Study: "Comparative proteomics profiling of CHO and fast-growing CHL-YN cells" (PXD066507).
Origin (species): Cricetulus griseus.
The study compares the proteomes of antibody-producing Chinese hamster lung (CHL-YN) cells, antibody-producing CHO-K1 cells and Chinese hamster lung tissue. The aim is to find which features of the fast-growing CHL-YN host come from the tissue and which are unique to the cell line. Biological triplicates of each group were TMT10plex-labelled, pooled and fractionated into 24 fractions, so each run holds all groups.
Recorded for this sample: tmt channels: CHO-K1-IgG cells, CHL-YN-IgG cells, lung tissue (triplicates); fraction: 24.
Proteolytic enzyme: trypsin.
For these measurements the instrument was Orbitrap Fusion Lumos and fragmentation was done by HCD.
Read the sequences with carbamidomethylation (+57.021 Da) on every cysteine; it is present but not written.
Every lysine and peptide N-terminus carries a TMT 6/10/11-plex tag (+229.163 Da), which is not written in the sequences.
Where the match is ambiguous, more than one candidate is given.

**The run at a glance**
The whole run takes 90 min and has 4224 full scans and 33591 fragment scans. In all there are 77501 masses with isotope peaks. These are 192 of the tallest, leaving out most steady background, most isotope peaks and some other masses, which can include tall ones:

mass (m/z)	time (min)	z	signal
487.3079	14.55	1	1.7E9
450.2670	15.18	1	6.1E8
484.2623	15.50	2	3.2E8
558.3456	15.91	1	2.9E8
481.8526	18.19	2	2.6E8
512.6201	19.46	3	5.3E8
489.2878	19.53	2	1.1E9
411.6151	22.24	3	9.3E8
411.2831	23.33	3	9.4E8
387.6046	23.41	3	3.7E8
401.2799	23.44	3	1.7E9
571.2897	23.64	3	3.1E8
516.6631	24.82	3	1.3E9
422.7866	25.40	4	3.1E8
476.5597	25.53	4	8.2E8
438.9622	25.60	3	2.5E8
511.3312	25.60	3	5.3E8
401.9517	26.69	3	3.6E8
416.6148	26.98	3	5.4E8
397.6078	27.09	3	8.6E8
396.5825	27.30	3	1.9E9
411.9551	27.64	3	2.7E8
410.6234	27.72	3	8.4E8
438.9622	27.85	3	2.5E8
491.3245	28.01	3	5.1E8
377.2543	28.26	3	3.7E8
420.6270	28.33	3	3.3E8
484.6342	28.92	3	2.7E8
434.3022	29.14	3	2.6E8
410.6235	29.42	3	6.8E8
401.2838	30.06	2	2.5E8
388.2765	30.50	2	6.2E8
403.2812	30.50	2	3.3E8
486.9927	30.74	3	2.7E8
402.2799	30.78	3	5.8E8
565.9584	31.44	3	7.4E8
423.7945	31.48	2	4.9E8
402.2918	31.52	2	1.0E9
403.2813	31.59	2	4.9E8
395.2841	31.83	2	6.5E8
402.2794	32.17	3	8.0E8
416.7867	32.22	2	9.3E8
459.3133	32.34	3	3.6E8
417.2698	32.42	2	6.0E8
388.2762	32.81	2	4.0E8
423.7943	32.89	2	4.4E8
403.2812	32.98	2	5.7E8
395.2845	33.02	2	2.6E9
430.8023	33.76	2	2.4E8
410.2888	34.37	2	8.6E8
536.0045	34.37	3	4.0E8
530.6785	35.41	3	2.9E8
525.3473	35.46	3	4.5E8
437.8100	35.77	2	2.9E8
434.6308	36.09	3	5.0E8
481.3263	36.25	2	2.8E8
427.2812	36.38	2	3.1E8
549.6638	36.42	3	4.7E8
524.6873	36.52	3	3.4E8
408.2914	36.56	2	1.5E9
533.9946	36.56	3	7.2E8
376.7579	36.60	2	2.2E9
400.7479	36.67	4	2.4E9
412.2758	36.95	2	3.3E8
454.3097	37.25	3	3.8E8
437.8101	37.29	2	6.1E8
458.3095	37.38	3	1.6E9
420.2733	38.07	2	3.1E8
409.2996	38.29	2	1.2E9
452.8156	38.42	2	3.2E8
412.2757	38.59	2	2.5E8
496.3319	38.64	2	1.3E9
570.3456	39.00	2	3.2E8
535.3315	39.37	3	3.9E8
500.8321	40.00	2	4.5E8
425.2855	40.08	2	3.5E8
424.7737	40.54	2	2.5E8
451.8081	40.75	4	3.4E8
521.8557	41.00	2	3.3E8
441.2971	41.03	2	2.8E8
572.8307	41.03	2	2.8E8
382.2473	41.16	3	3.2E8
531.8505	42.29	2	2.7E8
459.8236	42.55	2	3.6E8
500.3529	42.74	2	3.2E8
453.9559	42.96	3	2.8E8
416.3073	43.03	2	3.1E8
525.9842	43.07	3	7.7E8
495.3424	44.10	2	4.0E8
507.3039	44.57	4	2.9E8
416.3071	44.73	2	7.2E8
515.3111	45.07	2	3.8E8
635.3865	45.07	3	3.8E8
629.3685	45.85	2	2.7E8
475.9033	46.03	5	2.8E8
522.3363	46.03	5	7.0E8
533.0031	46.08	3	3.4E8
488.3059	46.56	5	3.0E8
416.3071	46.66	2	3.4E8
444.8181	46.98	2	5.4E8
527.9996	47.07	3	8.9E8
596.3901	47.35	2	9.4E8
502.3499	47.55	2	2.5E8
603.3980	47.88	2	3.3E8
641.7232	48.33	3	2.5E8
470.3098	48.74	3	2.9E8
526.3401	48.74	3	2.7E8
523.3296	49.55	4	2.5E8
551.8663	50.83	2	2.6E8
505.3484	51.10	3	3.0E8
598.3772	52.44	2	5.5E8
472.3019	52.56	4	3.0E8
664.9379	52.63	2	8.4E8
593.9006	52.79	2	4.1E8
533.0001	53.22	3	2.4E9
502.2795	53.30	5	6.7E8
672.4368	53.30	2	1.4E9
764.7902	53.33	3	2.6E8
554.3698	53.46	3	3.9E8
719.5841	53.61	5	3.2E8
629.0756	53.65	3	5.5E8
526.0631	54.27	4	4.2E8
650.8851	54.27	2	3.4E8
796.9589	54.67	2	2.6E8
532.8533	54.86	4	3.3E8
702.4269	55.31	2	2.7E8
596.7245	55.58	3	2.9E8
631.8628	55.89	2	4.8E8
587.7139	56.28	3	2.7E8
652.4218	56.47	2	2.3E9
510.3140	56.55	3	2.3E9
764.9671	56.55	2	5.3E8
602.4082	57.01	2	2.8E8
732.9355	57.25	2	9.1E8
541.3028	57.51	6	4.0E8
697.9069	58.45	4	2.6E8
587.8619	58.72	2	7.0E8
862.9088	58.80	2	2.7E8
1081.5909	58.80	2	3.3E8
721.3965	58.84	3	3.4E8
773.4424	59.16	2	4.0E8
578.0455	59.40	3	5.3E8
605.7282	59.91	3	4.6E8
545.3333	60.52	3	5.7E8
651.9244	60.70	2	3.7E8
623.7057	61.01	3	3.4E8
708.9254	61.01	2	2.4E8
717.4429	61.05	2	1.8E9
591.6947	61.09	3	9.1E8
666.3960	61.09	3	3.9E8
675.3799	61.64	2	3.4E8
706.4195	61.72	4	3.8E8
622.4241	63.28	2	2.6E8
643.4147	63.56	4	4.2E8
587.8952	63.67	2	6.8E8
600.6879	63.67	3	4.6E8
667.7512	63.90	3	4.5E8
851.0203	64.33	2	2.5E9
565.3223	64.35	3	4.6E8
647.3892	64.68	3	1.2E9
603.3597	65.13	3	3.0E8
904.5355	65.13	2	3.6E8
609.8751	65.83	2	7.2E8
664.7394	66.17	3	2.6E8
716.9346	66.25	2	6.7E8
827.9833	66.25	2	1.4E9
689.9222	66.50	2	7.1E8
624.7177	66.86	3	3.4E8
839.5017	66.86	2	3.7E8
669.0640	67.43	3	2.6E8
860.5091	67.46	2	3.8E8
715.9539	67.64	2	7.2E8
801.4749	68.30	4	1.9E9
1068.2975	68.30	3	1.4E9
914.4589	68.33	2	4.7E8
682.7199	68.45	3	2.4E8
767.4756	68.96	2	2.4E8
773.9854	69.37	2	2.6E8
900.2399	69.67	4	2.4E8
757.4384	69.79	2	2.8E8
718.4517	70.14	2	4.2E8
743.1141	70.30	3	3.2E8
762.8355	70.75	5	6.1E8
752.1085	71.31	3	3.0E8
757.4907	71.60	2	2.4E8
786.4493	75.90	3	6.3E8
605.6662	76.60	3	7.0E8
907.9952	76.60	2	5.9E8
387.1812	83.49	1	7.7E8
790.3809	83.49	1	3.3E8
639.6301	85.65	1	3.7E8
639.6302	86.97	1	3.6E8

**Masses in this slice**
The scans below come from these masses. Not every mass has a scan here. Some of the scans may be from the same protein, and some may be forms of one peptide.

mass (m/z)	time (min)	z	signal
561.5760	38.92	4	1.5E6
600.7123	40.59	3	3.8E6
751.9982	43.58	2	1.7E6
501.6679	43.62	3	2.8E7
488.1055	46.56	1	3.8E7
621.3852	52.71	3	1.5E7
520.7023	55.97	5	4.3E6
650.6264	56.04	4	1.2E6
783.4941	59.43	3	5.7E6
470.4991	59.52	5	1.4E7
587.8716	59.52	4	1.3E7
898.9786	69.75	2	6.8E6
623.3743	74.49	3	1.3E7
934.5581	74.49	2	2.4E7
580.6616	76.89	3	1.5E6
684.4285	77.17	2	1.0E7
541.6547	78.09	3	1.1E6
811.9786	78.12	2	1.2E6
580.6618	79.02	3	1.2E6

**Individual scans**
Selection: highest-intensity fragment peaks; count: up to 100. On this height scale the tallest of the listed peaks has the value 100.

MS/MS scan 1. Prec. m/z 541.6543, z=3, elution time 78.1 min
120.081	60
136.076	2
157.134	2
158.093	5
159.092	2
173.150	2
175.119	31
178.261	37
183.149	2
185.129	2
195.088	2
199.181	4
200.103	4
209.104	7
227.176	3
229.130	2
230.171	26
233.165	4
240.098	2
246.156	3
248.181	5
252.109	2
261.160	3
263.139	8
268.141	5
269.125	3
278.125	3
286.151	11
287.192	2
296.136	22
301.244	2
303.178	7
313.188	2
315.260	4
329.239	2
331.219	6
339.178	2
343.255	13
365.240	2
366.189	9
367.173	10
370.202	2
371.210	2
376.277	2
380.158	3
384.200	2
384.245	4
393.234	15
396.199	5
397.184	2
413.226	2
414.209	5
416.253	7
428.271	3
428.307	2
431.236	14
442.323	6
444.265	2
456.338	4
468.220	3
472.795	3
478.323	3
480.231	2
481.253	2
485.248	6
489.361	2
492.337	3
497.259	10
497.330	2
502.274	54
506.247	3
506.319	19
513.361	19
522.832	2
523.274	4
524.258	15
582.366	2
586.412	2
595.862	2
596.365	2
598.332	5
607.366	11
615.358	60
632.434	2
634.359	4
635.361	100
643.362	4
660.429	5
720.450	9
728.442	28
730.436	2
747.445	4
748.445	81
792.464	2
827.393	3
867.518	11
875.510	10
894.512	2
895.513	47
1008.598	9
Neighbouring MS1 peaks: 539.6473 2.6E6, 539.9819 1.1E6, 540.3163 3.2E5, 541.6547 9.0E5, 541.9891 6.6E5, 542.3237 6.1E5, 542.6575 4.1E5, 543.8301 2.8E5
Marked peaks: 175.12 = y1, 303.18 = y2, 431.24 = y3, 502.27 = y4, 615.36 = y5, 728.44 = y6, 875.51 = y7, 393.23 = b1, 506.32 = b2, 635.36 = b3, 748.45 = b4, 895.51 = b5, 1008.60 = b6, 158.09 = y1-NH3, 286.15 = y2-NH3, 413.23 = y3-H2O, 414.21 = y3-NH3, 485.25 = y4-NH3, 598.33 = y5-NH3, 730.44 = b4-H2O, 365.24 = a1, 478.32 = a2, 607.37 = a3, 720.45 = a4, 867.52 = a5, 157.13 = int LA-CO, 185.13 = int LA, 199.18 = int LL-CO, 200.10 = int AQ, 227.18 = int LL, 233.17 = int LF-CO, 261.16 = int LF, 313.19 = int LAQ, 120.08 = Imm-F, 136.08 = Imm-Y, 230.17 = cleaved tag
Best match: YLELFLLAQQR
Match confidence: very strong
Could also be: none

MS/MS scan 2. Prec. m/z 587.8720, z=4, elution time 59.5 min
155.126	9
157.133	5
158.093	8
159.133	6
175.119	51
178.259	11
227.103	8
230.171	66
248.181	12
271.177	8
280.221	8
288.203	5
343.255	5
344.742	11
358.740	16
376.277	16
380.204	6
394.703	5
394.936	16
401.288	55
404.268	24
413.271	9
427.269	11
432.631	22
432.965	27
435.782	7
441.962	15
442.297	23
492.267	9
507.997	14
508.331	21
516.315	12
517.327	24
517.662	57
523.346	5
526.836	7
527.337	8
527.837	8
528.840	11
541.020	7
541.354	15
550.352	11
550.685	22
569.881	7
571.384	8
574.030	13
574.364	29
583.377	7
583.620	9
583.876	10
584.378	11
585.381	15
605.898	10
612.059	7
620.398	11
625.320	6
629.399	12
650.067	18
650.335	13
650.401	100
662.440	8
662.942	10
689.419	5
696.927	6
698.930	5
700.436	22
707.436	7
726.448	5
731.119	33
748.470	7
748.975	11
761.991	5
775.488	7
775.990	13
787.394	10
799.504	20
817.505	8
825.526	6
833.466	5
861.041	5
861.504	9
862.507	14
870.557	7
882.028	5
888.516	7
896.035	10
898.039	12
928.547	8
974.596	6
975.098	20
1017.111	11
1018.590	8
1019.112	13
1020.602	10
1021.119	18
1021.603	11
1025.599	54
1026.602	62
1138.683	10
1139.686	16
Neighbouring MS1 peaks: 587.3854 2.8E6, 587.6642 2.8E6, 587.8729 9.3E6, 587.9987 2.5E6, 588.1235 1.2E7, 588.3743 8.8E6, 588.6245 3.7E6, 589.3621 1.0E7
Marked peaks: 175.12 = y1, 288.20 = y2, 401.29 = y3, 516.32 = y4, 629.40 = y5, 700.44 = y6, 799.50 = y7, 928.55 = y8, 1025.60 = y9, 1138.68 = y10, 748.47 = y11 2+, 358.74 = b2 2+, 427.27 = b3 2+, 605.90 = b4 2+, 404.27 = b4 3+, 662.44 = b5 2+, 441.96 = b5 3+, 775.49 = b7 2+, 517.33 = b7 3+, 550.35 = b8 3+, 574.03 = b9 3+, 974.60 = b11 2+, 650.07 = b11 3+, 158.09 = y1-NH3, 271.18 = y2-NH3, 583.62 = parent-NH3 4+, 625.32 = int PEVALD, 230.17 = cleaved tag, 442.30 = b5 3+ iso1, 550.69 = b8 3+ iso1, 583.88 = parent-NH3 4+ iso1, 662.94 = b5 2+ iso1, 748.98 = y11 2+ iso1, 1026.60 = y9 iso1
Best match: KEHKLPEVALDLLR
Match confidence: very strong
Could also be: none

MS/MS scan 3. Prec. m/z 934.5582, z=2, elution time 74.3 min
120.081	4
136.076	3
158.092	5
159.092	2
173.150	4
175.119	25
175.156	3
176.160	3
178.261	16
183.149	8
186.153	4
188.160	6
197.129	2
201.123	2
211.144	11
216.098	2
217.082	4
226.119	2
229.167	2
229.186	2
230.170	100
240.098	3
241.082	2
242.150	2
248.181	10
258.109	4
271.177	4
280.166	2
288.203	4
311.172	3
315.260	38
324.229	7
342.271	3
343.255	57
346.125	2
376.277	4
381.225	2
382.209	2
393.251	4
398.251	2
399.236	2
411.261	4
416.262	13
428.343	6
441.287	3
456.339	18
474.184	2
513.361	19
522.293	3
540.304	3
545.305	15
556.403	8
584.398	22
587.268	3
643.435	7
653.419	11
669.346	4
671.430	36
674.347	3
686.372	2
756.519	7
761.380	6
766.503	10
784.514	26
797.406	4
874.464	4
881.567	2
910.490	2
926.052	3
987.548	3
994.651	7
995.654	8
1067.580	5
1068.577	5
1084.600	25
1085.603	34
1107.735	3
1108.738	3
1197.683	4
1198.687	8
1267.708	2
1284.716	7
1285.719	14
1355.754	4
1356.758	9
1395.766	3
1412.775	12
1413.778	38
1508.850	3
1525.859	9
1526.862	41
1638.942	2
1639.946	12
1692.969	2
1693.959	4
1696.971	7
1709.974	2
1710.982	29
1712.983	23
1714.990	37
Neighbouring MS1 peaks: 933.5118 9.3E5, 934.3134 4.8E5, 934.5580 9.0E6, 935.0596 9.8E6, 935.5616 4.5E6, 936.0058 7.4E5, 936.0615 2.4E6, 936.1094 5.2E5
Marked peaks: 175.12 = y1, 288.20 = y2, 416.26 = y3, 545.31 = y4, 674.35 = y5, 761.38 = y6, 874.46 = y7, 987.55 = y8, 1084.60 = y9, 1197.68 = y10, 1284.72 = y11, 1355.75 = y12, 1412.78 = y13, 1525.86 = y14, 343.26 = b1, 456.34 = b2, 513.36 = b3, 584.40 = b4, 671.43 = b5, 784.51 = b6, 881.57 = b7, 994.65 = b8, 1107.74 = b9, 158.09 = y1-NH3, 271.18 = y2-NH3, 398.25 = y3-H2O, 399.24 = y3-NH3, 1067.58 = y9-NH3, 653.42 = b5-H2O, 766.50 = b6-H2O, 315.26 = a1, 428.34 = a2, 556.40 = a4, 643.44 = a5, 756.52 = a6, 926.05 = parent-NH3 2+, 183.15 = int LP-CO, 201.12 = int SL, 211.14 = int LP, 216.10 = int GAS, 217.08 = int SE, 240.10 = int EQ-H2O, 242.15 = int QL, 258.11 = int EQ, 324.23 = int LPL, 346.13 = int SEE, 411.26 = int SLPL, 474.18 = int SEEQ, 540.30 = int PLLSE, 669.35 = int PLLSEE, 230.17 = cleaved tag, 995.65 = b8 iso1, 1068.58 = y9-NH3 iso1, 1085.60 = y9 iso1, 1108.74 = b9 iso1
Best match: LLGASLPLLSEEQLR
Match confidence: very strong
Could also be: none

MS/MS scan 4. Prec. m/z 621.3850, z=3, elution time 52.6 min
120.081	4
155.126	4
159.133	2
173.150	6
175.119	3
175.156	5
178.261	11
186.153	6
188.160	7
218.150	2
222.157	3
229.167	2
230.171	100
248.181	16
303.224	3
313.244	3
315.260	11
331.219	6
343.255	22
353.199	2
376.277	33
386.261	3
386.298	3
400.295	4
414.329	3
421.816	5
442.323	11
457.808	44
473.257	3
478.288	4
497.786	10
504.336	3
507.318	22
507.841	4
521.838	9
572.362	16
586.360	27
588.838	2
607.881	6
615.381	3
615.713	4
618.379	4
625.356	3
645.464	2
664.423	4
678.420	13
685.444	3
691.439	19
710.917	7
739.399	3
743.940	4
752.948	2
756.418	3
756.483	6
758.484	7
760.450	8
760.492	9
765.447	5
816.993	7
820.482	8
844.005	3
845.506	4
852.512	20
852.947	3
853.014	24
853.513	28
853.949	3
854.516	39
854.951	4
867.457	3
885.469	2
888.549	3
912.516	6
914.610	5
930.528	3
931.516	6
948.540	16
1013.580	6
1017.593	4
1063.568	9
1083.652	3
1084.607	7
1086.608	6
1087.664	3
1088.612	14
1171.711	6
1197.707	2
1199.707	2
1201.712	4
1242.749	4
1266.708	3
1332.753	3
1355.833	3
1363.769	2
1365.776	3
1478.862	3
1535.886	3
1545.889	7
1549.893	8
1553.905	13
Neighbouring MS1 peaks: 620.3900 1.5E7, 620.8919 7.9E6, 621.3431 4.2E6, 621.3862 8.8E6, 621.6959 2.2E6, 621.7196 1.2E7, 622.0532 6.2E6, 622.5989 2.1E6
Marked peaks: 376.28 = y1, 507.32 = y2, 691.44 = y4, 820.48 = y5, 948.54 = y6, 1063.57 = y7, 710.92 = y8 2+, 760.45 = y9 2+, 343.26 = b1, 442.32 = b2, 400.30 = b3 2+, 914.61 = b4, 457.81 = b4 2+, 521.84 = b5 2+, 1171.71 = b6, 586.36 = b6 2+, 1242.75 = b7, 1355.83 = b8, 678.42 = b8 2+, 743.94 = b9 2+, 930.53 = y6-H2O, 931.52 = y6-NH3, 315.26 = a1, 414.33 = a2, 615.38 = parent-H2O 3+, 615.71 = parent-NH3 3+, 572.36 = int VKD, 230.17 = cleaved tag
Best match: LVKDQEALMK
Match confidence: very strong
Could also be: none

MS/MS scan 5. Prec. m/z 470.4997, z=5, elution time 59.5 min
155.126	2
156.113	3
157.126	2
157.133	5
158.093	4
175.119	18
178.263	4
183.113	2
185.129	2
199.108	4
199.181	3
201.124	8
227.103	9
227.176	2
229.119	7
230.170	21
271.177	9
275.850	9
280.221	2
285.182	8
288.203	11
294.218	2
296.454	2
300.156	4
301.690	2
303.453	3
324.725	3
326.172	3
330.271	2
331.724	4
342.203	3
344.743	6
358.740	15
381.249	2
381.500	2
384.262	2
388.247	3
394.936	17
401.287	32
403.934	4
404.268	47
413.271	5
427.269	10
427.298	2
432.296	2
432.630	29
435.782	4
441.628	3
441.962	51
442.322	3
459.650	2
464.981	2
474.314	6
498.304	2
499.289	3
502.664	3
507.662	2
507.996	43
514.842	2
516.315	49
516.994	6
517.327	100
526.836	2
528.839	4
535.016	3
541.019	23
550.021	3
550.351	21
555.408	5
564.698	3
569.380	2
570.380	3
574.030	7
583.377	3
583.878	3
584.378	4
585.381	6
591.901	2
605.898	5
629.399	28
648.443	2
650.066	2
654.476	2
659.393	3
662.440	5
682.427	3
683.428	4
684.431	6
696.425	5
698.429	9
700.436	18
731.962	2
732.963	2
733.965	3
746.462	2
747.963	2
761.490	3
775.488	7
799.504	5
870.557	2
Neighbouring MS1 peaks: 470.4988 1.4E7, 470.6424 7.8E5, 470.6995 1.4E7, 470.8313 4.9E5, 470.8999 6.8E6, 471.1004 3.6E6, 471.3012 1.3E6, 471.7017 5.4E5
Same neutral mass as scan 2, at another charge and at about the same time. Shared peaks include that scan's b11 3+, y1, y2, y3, y4, y5, y6 and y7.
Marked peaks: 175.12 = y1, 288.20 = y2, 401.29 = y3, 516.32 = y4, 629.40 = y5, 700.44 = y6, 799.50 = y7, 294.22 = b1 2+, 358.74 = b2 2+, 427.27 = b3 2+, 285.18 = b3 3+, 605.90 = b4 2+, 404.27 = b4 3+, 662.44 = b5 2+, 441.96 = b5 3+, 474.31 = b6 3+, 775.49 = b7 2+, 517.33 = b7 3+, 550.35 = b8 3+, 574.03 = b9 3+, 650.07 = b11 3+, 158.09 = y1-NH3, 271.18 = y2-NH3, 384.26 = y3-NH3, 498.30 = y4-H2O, 499.29 = y4-NH3, 682.43 = y6-H2O, 157.13 = int AL-CO, 185.13 = int AL, 199.11 = int PE-CO, 199.18 = int LL-CO, 201.12 = int EV-CO, 227.10 = int PE, 227.18 = int LL, 229.12 = int EV, 300.16 = int EVA, 326.17 = int PEV, 342.20 = int LDL, 230.17 = cleaved tag
Best match: KEHKLPEVALDLLR
Match confidence: very strong
Could also be: none

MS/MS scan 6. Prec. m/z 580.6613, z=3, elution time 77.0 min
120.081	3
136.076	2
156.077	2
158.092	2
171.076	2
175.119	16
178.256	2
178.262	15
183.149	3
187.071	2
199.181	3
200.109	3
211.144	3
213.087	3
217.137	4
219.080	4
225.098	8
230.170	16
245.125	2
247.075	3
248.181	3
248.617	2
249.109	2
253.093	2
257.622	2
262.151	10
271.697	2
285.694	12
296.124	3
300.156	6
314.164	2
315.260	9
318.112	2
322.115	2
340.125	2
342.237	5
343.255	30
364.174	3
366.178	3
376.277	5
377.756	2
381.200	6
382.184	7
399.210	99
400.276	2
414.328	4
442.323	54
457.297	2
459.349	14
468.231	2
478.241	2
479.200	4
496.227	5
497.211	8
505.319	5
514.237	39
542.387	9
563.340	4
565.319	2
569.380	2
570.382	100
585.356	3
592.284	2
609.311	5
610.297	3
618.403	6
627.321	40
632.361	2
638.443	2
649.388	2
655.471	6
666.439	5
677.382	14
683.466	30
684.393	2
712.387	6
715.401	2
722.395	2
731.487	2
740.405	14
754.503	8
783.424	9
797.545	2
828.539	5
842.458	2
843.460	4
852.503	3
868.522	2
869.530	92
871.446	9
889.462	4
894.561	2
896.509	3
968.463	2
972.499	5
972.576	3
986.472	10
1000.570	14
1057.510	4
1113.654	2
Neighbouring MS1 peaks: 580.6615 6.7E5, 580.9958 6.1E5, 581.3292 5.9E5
Marked peaks: 175.12 = y1, 262.15 = y2, 399.21 = y3, 200.11 = y3 2+, 514.24 = y4, 257.62 = y4 2+, 627.32 = y5, 314.16 = y5 2+, 740.41 = y6, 871.45 = y7, 986.47 = y8, 1057.51 = y9, 343.26 = b1, 442.32 = b2, 570.38 = b3, 683.47 = b4, 754.50 = b5, 869.53 = b6, 1000.57 = b7, 1113.65 = b8, 783.42 = b12 2+, 158.09 = y1-NH3, 245.13 = y2-NH3, 381.20 = y3-H2O, 382.18 = y3-NH3, 496.23 = y4-H2O, 497.21 = y4-NH3, 248.62 = y4-H2O 2+, 249.11 = y4-NH3 2+, 609.31 = y5-H2O, 610.30 = y5-NH3, 722.40 = y6-H2O, 968.46 = y8-H2O, 666.44 = b4-NH3, 852.50 = b6-NH3, 315.26 = a1, 414.33 = a2, 542.39 = a3, 655.47 = a4, 972.58 = a7, 187.07 = int AD, 219.08 = int DM-CO, 225.10 = int HS, 247.08 = int DM, 253.09 = int N(+0.98)H, 300.16 = int LAD, 318.11 = int ADM, 322.12 = int N(+0.98)HS-H2O, 340.13 = int N(+0.98)HS, 366.18 = int LN(+0.98)H, 230.17 = cleaved tag
Best match: LVQLADMLLN(+0.98)HSR
Match confidence: very strong
Could also be: none

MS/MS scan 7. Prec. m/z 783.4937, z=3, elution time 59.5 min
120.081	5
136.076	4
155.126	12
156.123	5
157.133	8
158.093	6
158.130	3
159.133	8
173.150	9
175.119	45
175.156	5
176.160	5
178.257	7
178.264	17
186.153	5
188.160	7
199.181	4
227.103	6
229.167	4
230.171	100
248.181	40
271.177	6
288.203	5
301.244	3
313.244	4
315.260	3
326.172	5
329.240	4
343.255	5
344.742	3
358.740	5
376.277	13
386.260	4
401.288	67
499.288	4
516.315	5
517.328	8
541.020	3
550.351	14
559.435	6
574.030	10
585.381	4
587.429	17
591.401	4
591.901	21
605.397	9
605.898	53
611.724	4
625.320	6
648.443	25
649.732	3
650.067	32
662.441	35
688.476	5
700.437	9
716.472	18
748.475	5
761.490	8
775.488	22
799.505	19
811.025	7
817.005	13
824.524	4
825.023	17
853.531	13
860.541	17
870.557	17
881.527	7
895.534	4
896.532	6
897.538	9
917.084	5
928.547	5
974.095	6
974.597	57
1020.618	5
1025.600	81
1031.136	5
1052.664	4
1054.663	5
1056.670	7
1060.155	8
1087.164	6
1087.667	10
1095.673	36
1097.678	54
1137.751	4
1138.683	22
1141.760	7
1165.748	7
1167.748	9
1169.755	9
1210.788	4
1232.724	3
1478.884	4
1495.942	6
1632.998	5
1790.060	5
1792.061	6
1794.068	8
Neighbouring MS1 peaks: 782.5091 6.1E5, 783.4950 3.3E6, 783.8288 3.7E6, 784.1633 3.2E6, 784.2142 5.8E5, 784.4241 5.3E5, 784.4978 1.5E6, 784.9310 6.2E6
The same neutral mass as scan 2, at another charge and at about the same time. The peaks in common include scan 2's y3, y4, y6, y7, y8, y9, y10 and y11 2+.
Marked peaks: 175.12 = y1, 288.20 = y2, 401.29 = y3, 516.32 = y4, 700.44 = y6, 799.51 = y7, 928.55 = y8, 1025.60 = y9, 1138.68 = y10, 1495.94 = y11, 748.48 = y11 2+, 1633.00 = y12, 817.01 = y12 2+, 881.53 = y13 2+, 587.43 = b1, 716.47 = b2, 358.74 = b2 2+, 853.53 = b3, 1210.79 = b4, 605.90 = b4 2+, 662.44 = b5 2+, 775.49 = b7 2+, 825.02 = b8 2+, 860.54 = b9 2+, 917.08 = b10 2+, 974.60 = b11 2+, 1031.14 = b12 2+, 158.09 = y1-NH3, 271.18 = y2-NH3, 499.29 = y4-NH3, 559.44 = a1, 688.48 = a2, 227.10 = int PE, 326.17 = int PEV, 625.32 = int PEVALD, 230.17 = cleaved tag
Best match: KEHKLPEVALDLLR
Match confidence: very strong
Could also be: none

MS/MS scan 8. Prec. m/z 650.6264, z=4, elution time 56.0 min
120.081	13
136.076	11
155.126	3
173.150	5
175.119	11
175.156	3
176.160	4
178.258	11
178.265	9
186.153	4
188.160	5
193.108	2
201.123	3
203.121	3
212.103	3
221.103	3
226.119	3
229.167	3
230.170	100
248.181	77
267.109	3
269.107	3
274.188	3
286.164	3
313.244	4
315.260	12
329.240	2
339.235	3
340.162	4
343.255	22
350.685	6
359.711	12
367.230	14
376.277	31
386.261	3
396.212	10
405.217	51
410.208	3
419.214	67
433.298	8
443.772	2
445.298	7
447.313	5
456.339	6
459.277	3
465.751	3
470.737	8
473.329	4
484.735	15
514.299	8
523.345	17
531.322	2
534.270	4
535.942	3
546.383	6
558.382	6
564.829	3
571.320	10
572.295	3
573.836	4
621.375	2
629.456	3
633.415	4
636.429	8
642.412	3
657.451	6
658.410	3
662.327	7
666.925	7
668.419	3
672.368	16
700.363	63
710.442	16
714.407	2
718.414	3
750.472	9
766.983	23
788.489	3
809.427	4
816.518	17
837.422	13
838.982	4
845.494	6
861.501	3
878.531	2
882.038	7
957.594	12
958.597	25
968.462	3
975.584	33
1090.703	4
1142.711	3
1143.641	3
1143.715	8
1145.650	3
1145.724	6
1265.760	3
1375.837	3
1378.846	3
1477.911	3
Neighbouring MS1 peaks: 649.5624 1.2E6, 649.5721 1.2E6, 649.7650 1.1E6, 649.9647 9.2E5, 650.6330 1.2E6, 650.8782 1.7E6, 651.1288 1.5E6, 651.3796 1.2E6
Marked peaks: 376.28 = y1, 523.35 = y2, 636.43 = y3, 750.47 = y4, 878.53 = y5, 975.58 = y6, 666.93 = y7 2+, 710.44 = y8 2+, 766.98 = y9 2+, 816.52 = y10 2+, 882.04 = y11 2+, 367.23 = b1, 514.30 = b2, 571.32 = b3, 286.16 = b3 2+, 700.36 = b4, 350.69 = b4 2+, 837.42 = b5, 419.21 = b5 2+, 968.46 = b6, 484.74 = b6 2+, 534.27 = b7 2+, 861.50 = y5-NH3, 658.41 = y7-NH3 2+, 410.21 = b5-H2O 2+, 339.24 = a1, 672.37 = a4, 809.43 = a5, 340.16 = int PQN, 558.38 = int ISK, 657.45 = int VISK, 120.08 = Imm-F, 230.17 = cleaved tag
Best match: HFGEHMVISKPQNLFK
Match confidence: very strong
Could also be: none

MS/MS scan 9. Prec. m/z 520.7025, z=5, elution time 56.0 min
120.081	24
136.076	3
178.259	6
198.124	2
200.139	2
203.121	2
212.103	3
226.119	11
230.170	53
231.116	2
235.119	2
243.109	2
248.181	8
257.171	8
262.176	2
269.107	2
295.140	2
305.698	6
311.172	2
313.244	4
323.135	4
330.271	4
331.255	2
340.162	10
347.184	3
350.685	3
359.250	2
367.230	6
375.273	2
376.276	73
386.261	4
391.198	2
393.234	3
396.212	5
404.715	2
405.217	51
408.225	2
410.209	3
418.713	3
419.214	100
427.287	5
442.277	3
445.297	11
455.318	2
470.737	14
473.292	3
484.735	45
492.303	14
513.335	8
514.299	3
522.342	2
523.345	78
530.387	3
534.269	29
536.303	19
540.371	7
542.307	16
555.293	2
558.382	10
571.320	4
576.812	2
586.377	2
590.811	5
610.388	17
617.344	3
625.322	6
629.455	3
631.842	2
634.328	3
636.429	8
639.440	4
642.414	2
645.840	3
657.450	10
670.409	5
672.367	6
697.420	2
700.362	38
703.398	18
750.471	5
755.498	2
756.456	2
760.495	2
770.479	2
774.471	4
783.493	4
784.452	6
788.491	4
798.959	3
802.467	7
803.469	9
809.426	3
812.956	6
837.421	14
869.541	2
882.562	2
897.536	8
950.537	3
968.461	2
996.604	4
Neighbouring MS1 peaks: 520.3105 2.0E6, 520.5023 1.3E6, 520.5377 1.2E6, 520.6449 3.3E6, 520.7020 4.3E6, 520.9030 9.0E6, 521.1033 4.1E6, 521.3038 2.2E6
Same neutral mass as scan 8, at another charge and at about the same time. The peaks in common include that scan's b5 2+, b6, b6 2+, b7 2+, y1, y2, y3 and y4.
Marked peaks: 376.28 = y1, 523.35 = y2, 262.18 = y2 2+, 636.43 = y3, 750.47 = y4, 367.23 = b1, 514.30 = b2, 571.32 = b3, 700.36 = b4, 350.69 = b4 2+, 837.42 = b5, 419.21 = b5 2+, 968.46 = b6, 484.74 = b6 2+, 534.27 = b7 2+, 590.81 = b8 2+, 634.33 = b9 2+, 812.96 = b10 2+, 542.31 = b10 3+, 617.34 = b12 3+, 359.25 = y1-NH3, 410.21 = b5-H2O 2+, 625.32 = b9-H2O 2+, 672.37 = a4, 809.43 = a5, 198.12 = int PQ-CO, 203.12 = int MV-CO, 226.12 = int PQ, 231.12 = int MV, 243.11 = int QN, 269.11 = int HM, 340.16 = int PQN, 427.29 = int SK-H2O, 445.30 = int SK, 455.32 = int KP, 540.37 = int ISK-H2O, 558.38 = int ISK, 657.45 = int VISK, 670.41 = int SKPQ, 697.42 = int KPQN, 120.08 = Imm-F, 230.17 = cleaved tag
Best match: HFGEHMVISKPQNLFK
Match confidence: very strong
Could also be: none

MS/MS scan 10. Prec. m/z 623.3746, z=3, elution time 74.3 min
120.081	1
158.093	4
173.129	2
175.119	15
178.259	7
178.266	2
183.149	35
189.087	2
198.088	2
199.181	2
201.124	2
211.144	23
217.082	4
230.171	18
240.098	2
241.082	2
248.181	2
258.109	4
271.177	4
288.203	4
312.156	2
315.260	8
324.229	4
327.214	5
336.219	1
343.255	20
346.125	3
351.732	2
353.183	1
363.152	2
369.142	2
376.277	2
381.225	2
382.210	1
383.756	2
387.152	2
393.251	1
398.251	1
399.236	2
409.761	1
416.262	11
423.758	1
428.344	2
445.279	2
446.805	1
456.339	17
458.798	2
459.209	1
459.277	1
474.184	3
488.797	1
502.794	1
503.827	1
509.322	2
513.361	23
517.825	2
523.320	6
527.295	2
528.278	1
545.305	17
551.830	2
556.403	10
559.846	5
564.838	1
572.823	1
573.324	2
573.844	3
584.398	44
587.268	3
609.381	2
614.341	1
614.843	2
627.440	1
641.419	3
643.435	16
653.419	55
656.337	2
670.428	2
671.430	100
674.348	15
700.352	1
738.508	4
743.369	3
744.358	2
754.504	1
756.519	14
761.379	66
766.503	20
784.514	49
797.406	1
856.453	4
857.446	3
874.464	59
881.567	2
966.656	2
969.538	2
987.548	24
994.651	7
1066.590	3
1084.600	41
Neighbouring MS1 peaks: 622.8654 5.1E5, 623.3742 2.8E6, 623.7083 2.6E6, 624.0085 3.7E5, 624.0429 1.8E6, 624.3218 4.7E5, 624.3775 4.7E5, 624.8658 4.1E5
Same neutral mass as scan 3, at another charge and at about the same time. Shared peaks include scan 3's y2, y3, y4, y5, y6, y7, y8 and y9.
Marked peaks: 175.12 = y1, 288.20 = y2, 416.26 = y3, 545.31 = y4, 674.35 = y5, 761.38 = y6, 874.46 = y7, 987.55 = y8, 1084.60 = y9, 343.26 = b1, 456.34 = b2, 513.36 = b3, 584.40 = b4, 671.43 = b5, 784.51 = b6, 881.57 = b7, 994.65 = b8, 158.09 = y1-NH3, 271.18 = y2-NH3, 398.25 = y3-H2O, 399.24 = y3-NH3, 527.30 = y4-H2O, 528.28 = y4-NH3, 656.34 = y5-H2O, 743.37 = y6-H2O, 744.36 = y6-NH3, 856.45 = y7-H2O, 969.54 = y8-H2O, 1066.59 = y9-H2O, 653.42 = b5-H2O, 766.50 = b6-H2O, 315.26 = a1, 428.34 = a2, 556.40 = a4, 643.44 = a5, 756.52 = a6, 966.66 = a8, 173.13 = int SL-CO, 183.15 = int LP-CO, 189.09 = int SE-CO, 201.12 = int SL, 211.14 = int LP, 217.08 = int SE, 240.10 = int EQ-H2O, 258.11 = int EQ, 324.23 = int LPL, 346.13 = int SEE, 369.14 = int EEQ-H2O, 387.15 = int EEQ, 459.21 = int LSEE, 474.18 = int SEEQ, 230.17 = cleaved tag
Best match: LLGASLPLLSEEQLR
Match confidence: very strong
Could also be: none

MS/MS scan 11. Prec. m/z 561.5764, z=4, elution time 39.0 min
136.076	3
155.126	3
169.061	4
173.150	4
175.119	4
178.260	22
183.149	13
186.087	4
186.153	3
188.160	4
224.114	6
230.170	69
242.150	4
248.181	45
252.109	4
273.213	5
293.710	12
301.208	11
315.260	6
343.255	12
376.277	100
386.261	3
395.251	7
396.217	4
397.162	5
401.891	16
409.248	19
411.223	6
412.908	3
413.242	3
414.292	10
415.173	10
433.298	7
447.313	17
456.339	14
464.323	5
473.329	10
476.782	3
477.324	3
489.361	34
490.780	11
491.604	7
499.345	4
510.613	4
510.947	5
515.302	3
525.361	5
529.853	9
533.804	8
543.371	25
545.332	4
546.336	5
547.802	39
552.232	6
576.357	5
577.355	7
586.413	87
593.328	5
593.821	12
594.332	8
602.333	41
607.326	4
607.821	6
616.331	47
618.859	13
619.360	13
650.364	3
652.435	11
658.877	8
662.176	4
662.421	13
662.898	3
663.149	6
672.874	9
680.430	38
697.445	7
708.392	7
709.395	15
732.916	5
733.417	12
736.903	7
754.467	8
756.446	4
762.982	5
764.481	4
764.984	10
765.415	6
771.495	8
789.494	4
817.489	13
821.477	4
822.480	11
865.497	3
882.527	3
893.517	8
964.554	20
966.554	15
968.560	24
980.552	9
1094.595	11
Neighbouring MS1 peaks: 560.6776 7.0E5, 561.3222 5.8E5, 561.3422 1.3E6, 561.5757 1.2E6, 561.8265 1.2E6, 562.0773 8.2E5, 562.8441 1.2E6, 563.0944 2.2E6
Marked peaks: 376.28 = y1, 489.36 = y2, 586.41 = y3, 293.71 = y3 2+, 771.50 = y5, 343.26 = b1, 456.34 = b2, 543.37 = b3, 680.43 = b4, 817.49 = b5, 409.25 = b5 2+, 980.55 = b6, 490.78 = b6 2+, 1094.60 = b7, 547.80 = b7 2+, 616.33 = b8 2+, 411.22 = b8 3+, 672.87 = b9 2+, 736.90 = b10 2+, 491.60 = b10 3+, 765.42 = b11 2+, 510.61 = b11 3+, 697.45 = y4-NH3, 754.47 = y5-NH3, 882.53 = y6-NH3, 525.36 = b3-H2O, 662.42 = b4-H2O, 607.33 = b8-H2O 2+, 607.82 = b8-NH3 2+, 315.26 = a1, 652.44 = a4, 789.49 = a5, 186.09 = int QG, 224.11 = int NH-CO, 242.15 = int LQ, 252.11 = int NH, 415.17 = int HYN, 552.23 = int HHYN, 136.08 = Imm-Y, 230.17 = cleaved tag, 510.95 = b11 3+ iso1
Best match: ILSHHYNHLQGQPIK
Match confidence: very strong
Could also be: none
Probable co-eluting peptide: AIMGSGK [z=2] - 414.29 = b2, 433.30 = y2, 545.33 = b3, 577.36 = y4, 708.39 = y5, 821.48 = y6

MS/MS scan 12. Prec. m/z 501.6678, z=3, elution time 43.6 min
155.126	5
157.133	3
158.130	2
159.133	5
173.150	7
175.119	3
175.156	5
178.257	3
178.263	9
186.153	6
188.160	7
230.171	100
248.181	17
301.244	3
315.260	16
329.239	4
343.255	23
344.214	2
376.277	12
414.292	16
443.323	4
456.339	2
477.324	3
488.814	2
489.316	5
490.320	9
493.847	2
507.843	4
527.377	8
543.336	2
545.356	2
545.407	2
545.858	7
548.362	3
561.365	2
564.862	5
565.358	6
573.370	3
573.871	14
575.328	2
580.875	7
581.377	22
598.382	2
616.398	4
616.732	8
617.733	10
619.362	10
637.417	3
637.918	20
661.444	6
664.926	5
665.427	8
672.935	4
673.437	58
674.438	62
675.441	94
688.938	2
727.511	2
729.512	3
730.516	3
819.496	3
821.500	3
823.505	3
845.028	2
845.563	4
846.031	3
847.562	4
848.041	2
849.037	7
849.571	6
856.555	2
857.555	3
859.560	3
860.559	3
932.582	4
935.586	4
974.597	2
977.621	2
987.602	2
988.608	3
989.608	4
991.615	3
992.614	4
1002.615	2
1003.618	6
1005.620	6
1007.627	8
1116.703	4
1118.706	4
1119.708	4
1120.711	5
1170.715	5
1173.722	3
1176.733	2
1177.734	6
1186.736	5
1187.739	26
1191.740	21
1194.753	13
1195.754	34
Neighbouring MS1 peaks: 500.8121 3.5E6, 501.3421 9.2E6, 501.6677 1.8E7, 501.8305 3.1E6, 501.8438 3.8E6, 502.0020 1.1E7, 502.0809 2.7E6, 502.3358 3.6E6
Marked peaks: 376.28 = y1, 490.32 = y2, 619.36 = y3, 488.81 = y4 2+, 545.36 = y5 2+, 580.88 = y6 2+, 343.26 = b1, 414.29 = b2, 527.38 = b3, 315.26 = a1, 230.17 = cleaved tag
Best match: LALKENK
Match confidence: strong
Could also be: none

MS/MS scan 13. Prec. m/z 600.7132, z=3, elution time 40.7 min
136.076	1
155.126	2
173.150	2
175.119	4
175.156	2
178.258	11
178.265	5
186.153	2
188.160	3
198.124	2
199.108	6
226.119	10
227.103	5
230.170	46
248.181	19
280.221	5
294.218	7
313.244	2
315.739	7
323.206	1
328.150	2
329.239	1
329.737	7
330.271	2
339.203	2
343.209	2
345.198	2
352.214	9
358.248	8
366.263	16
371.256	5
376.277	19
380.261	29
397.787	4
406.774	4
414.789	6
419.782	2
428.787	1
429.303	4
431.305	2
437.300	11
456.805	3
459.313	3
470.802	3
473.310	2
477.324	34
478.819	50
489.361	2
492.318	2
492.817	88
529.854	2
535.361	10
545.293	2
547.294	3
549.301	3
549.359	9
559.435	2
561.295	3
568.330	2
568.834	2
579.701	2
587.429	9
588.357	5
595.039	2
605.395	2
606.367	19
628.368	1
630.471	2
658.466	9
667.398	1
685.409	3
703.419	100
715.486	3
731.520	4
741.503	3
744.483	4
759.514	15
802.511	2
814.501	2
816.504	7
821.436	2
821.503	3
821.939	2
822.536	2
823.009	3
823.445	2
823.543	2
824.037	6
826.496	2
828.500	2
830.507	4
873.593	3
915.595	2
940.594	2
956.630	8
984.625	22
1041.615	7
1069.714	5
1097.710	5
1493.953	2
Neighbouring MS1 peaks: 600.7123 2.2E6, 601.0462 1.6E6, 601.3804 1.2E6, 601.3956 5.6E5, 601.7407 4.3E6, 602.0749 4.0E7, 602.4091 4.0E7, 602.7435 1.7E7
Marked peaks: 376.28 = y1, 477.32 = y2, 606.37 = y3, 703.42 = y4, 352.21 = y4 2+, 816.50 = y5, 1041.62 = y7, 587.43 = b1, 294.22 = b1 2+, 658.47 = b2, 329.74 = b2 2+, 759.51 = b3, 380.26 = b3 2+, 428.79 = b4 2+, 984.63 = b5, 492.82 = b5 2+, 1097.71 = b6, 549.36 = b6 2+, 459.31 = y2-H2O, 588.36 = y3-H2O, 685.41 = y4-H2O, 343.21 = y4-H2O 2+, 741.50 = b3-H2O, 371.26 = b3-H2O 2+, 419.78 = b4-H2O 2+, 559.44 = a1, 630.47 = a2, 731.52 = a3, 956.63 = a5, 1069.71 = a6, 595.04 = parent-NH3 3+, 198.12 = int PQ-CO, 199.11 = int TP, 226.12 = int PQ, 227.10 = int PE, 328.15 = int PET, 339.20 = int PQI, 230.17 = cleaved tag
Best match: KATPQIPETK
Match confidence: very strong
Could also be: none

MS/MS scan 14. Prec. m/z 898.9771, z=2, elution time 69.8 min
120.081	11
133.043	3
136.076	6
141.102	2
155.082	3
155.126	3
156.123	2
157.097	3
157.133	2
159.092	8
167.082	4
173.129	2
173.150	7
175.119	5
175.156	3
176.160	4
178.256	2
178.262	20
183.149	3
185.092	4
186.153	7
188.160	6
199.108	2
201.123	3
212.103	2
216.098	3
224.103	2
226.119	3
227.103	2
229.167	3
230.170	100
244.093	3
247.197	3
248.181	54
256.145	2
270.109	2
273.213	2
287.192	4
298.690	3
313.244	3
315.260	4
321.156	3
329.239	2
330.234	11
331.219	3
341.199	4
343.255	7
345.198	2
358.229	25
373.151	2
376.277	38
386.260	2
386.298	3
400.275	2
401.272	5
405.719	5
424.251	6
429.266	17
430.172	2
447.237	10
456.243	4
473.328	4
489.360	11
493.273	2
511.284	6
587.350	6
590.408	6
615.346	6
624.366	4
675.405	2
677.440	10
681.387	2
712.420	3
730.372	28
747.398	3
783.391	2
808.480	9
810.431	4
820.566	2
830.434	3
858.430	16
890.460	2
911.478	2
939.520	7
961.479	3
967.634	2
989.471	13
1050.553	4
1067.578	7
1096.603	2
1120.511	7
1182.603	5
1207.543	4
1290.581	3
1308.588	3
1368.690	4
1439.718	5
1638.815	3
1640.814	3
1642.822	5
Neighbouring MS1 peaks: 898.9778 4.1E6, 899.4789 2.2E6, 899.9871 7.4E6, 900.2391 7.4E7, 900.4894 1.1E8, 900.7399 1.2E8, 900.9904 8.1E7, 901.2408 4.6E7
Marked peaks: 376.28 = y1, 489.36 = y2, 590.41 = y3, 677.44 = y4, 808.48 = y5, 939.52 = y6, 1067.58 = y7, 1182.60 = y8, 1368.69 = y9, 1439.72 = y10, 358.23 = b1, 429.27 = b2, 615.35 = b3, 730.37 = b4, 858.43 = b5, 989.47 = b6, 1120.51 = b7, 1207.54 = b8, 1308.59 = b9, 1050.55 = y7-NH3, 1290.58 = b9-H2O, 330.23 = a1, 401.27 = a2, 587.35 = a3, 830.43 = a5, 961.48 = a6, 890.46 = parent-NH3 2+, 373.15 = int AWD, 430.17 = int WDQ, 159.09 = Imm-W, 230.17 = cleaved tag
Best match: QAWDQMMSTLK
Match confidence: very strong
Could also be: none

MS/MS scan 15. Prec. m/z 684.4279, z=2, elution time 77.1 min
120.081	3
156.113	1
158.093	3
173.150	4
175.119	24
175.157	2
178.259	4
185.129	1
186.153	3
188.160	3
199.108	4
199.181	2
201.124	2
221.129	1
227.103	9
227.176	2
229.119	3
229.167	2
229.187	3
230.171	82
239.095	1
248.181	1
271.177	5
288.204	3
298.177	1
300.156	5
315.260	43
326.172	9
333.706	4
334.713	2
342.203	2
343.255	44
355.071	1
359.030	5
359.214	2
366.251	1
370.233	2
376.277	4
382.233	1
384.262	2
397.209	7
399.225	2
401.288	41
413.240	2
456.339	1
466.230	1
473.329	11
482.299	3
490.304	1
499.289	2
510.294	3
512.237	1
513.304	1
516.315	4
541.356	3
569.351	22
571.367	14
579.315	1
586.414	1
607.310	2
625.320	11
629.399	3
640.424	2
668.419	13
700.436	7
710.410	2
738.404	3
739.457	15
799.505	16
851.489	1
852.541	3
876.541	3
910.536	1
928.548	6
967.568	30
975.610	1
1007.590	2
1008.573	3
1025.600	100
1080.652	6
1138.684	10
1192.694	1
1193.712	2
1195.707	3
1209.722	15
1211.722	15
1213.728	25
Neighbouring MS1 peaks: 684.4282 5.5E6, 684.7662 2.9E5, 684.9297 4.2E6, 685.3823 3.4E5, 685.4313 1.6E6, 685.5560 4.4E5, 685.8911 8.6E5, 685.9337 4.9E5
Relative to scan 2, the neutral mass is about 980.62 Da lighter. The peaks in common include that scan's y2, y3, y4, y5, y6, y7, y8 and y9.
Marked peaks: 175.12 = y1, 288.20 = y2, 401.29 = y3, 516.32 = y4, 629.40 = y5, 700.44 = y6, 799.51 = y7, 928.55 = y8, 1025.60 = y9, 513.30 = y9 2+, 343.26 = b1, 569.35 = b3, 668.42 = b4, 739.46 = b5, 852.54 = b6, 967.57 = b7, 1080.65 = b8, 158.09 = y1-NH3, 271.18 = y2-NH3, 384.26 = y3-NH3, 499.29 = y4-NH3, 910.54 = y8-H2O, 1007.59 = y9-H2O, 1008.57 = y9-NH3, 315.26 = a1, 541.36 = a3, 640.42 = a4, 185.13 = int AL, 199.11 = int PE-CO, 199.18 = int LL-CO, 201.12 = int EV-CO, 227.10 = int PE, 227.18 = int LL, 229.12 = int EV, 300.16 = int EVA, 326.17 = int PEV, 342.20 = int LDL, 397.21 = int PEVA, 399.23 = int VALD, 413.24 = int EVAL, 510.29 = int PEVAL, 625.32 = int PEVALD, 230.17 = cleaved tag
Best match: LPEVALDLLR
Match confidence: very strong
Could also be: none

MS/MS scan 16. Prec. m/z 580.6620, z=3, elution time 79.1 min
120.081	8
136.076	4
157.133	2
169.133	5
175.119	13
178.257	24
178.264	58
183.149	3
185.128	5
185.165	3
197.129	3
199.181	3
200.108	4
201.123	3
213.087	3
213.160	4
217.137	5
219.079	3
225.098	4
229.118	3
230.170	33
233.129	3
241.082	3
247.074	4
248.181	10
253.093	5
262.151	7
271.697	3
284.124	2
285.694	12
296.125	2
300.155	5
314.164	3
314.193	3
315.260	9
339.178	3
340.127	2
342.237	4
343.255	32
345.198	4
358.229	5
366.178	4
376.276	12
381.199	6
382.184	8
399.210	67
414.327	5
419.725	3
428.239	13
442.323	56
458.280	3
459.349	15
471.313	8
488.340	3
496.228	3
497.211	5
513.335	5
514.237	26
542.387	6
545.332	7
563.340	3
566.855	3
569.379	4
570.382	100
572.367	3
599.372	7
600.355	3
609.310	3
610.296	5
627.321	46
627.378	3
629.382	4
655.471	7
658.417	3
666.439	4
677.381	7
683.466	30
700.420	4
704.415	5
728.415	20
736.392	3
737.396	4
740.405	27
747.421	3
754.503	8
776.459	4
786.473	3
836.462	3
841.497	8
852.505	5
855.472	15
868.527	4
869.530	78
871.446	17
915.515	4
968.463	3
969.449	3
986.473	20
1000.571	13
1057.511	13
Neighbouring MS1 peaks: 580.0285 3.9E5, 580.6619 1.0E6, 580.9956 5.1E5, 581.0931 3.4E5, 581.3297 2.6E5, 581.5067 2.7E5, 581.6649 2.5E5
The same precursor as scan 6, but 2 min later. The peaks in common include that scan's y3 2+, y4, y5, y5 2+, y6, y7, y8 and y9.
Marked peaks: 175.12 = y1, 262.15 = y2, 399.21 = y3, 200.11 = y3 2+, 514.24 = y4, 627.32 = y5, 314.16 = y5 2+, 740.41 = y6, 871.45 = y7, 986.47 = y8, 1057.51 = y9, 343.26 = b1, 442.32 = b2, 570.38 = b3, 683.47 = b4, 754.50 = b5, 869.53 = b6, 1000.57 = b7, 381.20 = y3-H2O, 382.18 = y3-NH3, 496.23 = y4-H2O, 497.21 = y4-NH3, 609.31 = y5-H2O, 610.30 = y5-NH3, 968.46 = y8-H2O, 969.45 = y8-NH3, 666.44 = b4-NH3, 852.51 = b6-NH3, 315.26 = a1, 414.33 = a2, 542.39 = a3, 655.47 = a4, 157.13 = int LA-CO, 185.13 = int LA, 201.12 = int LN(+0.98)-CO, 219.08 = int DM-CO, 225.10 = int HS, 229.12 = int LN(+0.98), 247.07 = int DM, 253.09 = int N(+0.98)H, 300.16 = int LAD, 340.13 = int N(+0.98)HS, 366.18 = int LN(+0.98)H, 230.17 = cleaved tag
Best match: LVQLADMLLN(+0.98)HSR
Match confidence: very strong
Could also be: none

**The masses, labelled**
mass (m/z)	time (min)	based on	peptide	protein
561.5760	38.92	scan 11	ILSHHYNHLQGQPIK	Mybbp1a
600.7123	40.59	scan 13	KATPQIPETK	Mybbp1a
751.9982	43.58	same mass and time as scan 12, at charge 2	LALKENK	Mybbp1a
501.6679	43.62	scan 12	LALKENK	Mybbp1a
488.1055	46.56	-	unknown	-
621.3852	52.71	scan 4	LVKDQEALMK	Mybbp1a
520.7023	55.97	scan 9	HFGEHMVISKPQNLFK	Mybbp1a
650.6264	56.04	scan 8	HFGEHMVISKPQNLFK	Mybbp1a
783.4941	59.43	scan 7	KEHKLPEVALDLLR	Mybbp1a
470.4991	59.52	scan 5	KEHKLPEVALDLLR	Mybbp1a
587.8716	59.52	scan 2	KEHKLPEVALDLLR	Mybbp1a
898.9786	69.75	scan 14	QAWDQMMSTLK	Mybbp1a
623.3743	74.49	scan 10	LLGASLPLLSEEQLR	Mybbp1a
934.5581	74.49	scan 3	LLGASLPLLSEEQLR	Mybbp1a
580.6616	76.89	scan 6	LVQLADMLLN(+0.98)HSR	Mybbp1a
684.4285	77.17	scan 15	LPEVALDLLR	Mybbp1a
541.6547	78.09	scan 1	YLELFLLAQQR	Mybbp1a
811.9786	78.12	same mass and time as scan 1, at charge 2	YLELFLLAQQR	Mybbp1a
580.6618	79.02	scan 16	LVQLADMLLN(+0.98)HSR	Mybbp1a

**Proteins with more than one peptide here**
- Scans 1, 2, 3, 4, 5, 6, 7, 8, 9, 10, 11, 12, 13, 14, 15 and 16: 11 peptides of Myb-binding protein 1A isoform X3 (Mybbp1a, A0A9J7GDD4). These scans cover residues 147-156, 163-177, 213-223, 259-279, 307-321, 331-346, 488-497, 544-556 and 570-580 of its 1347 residues.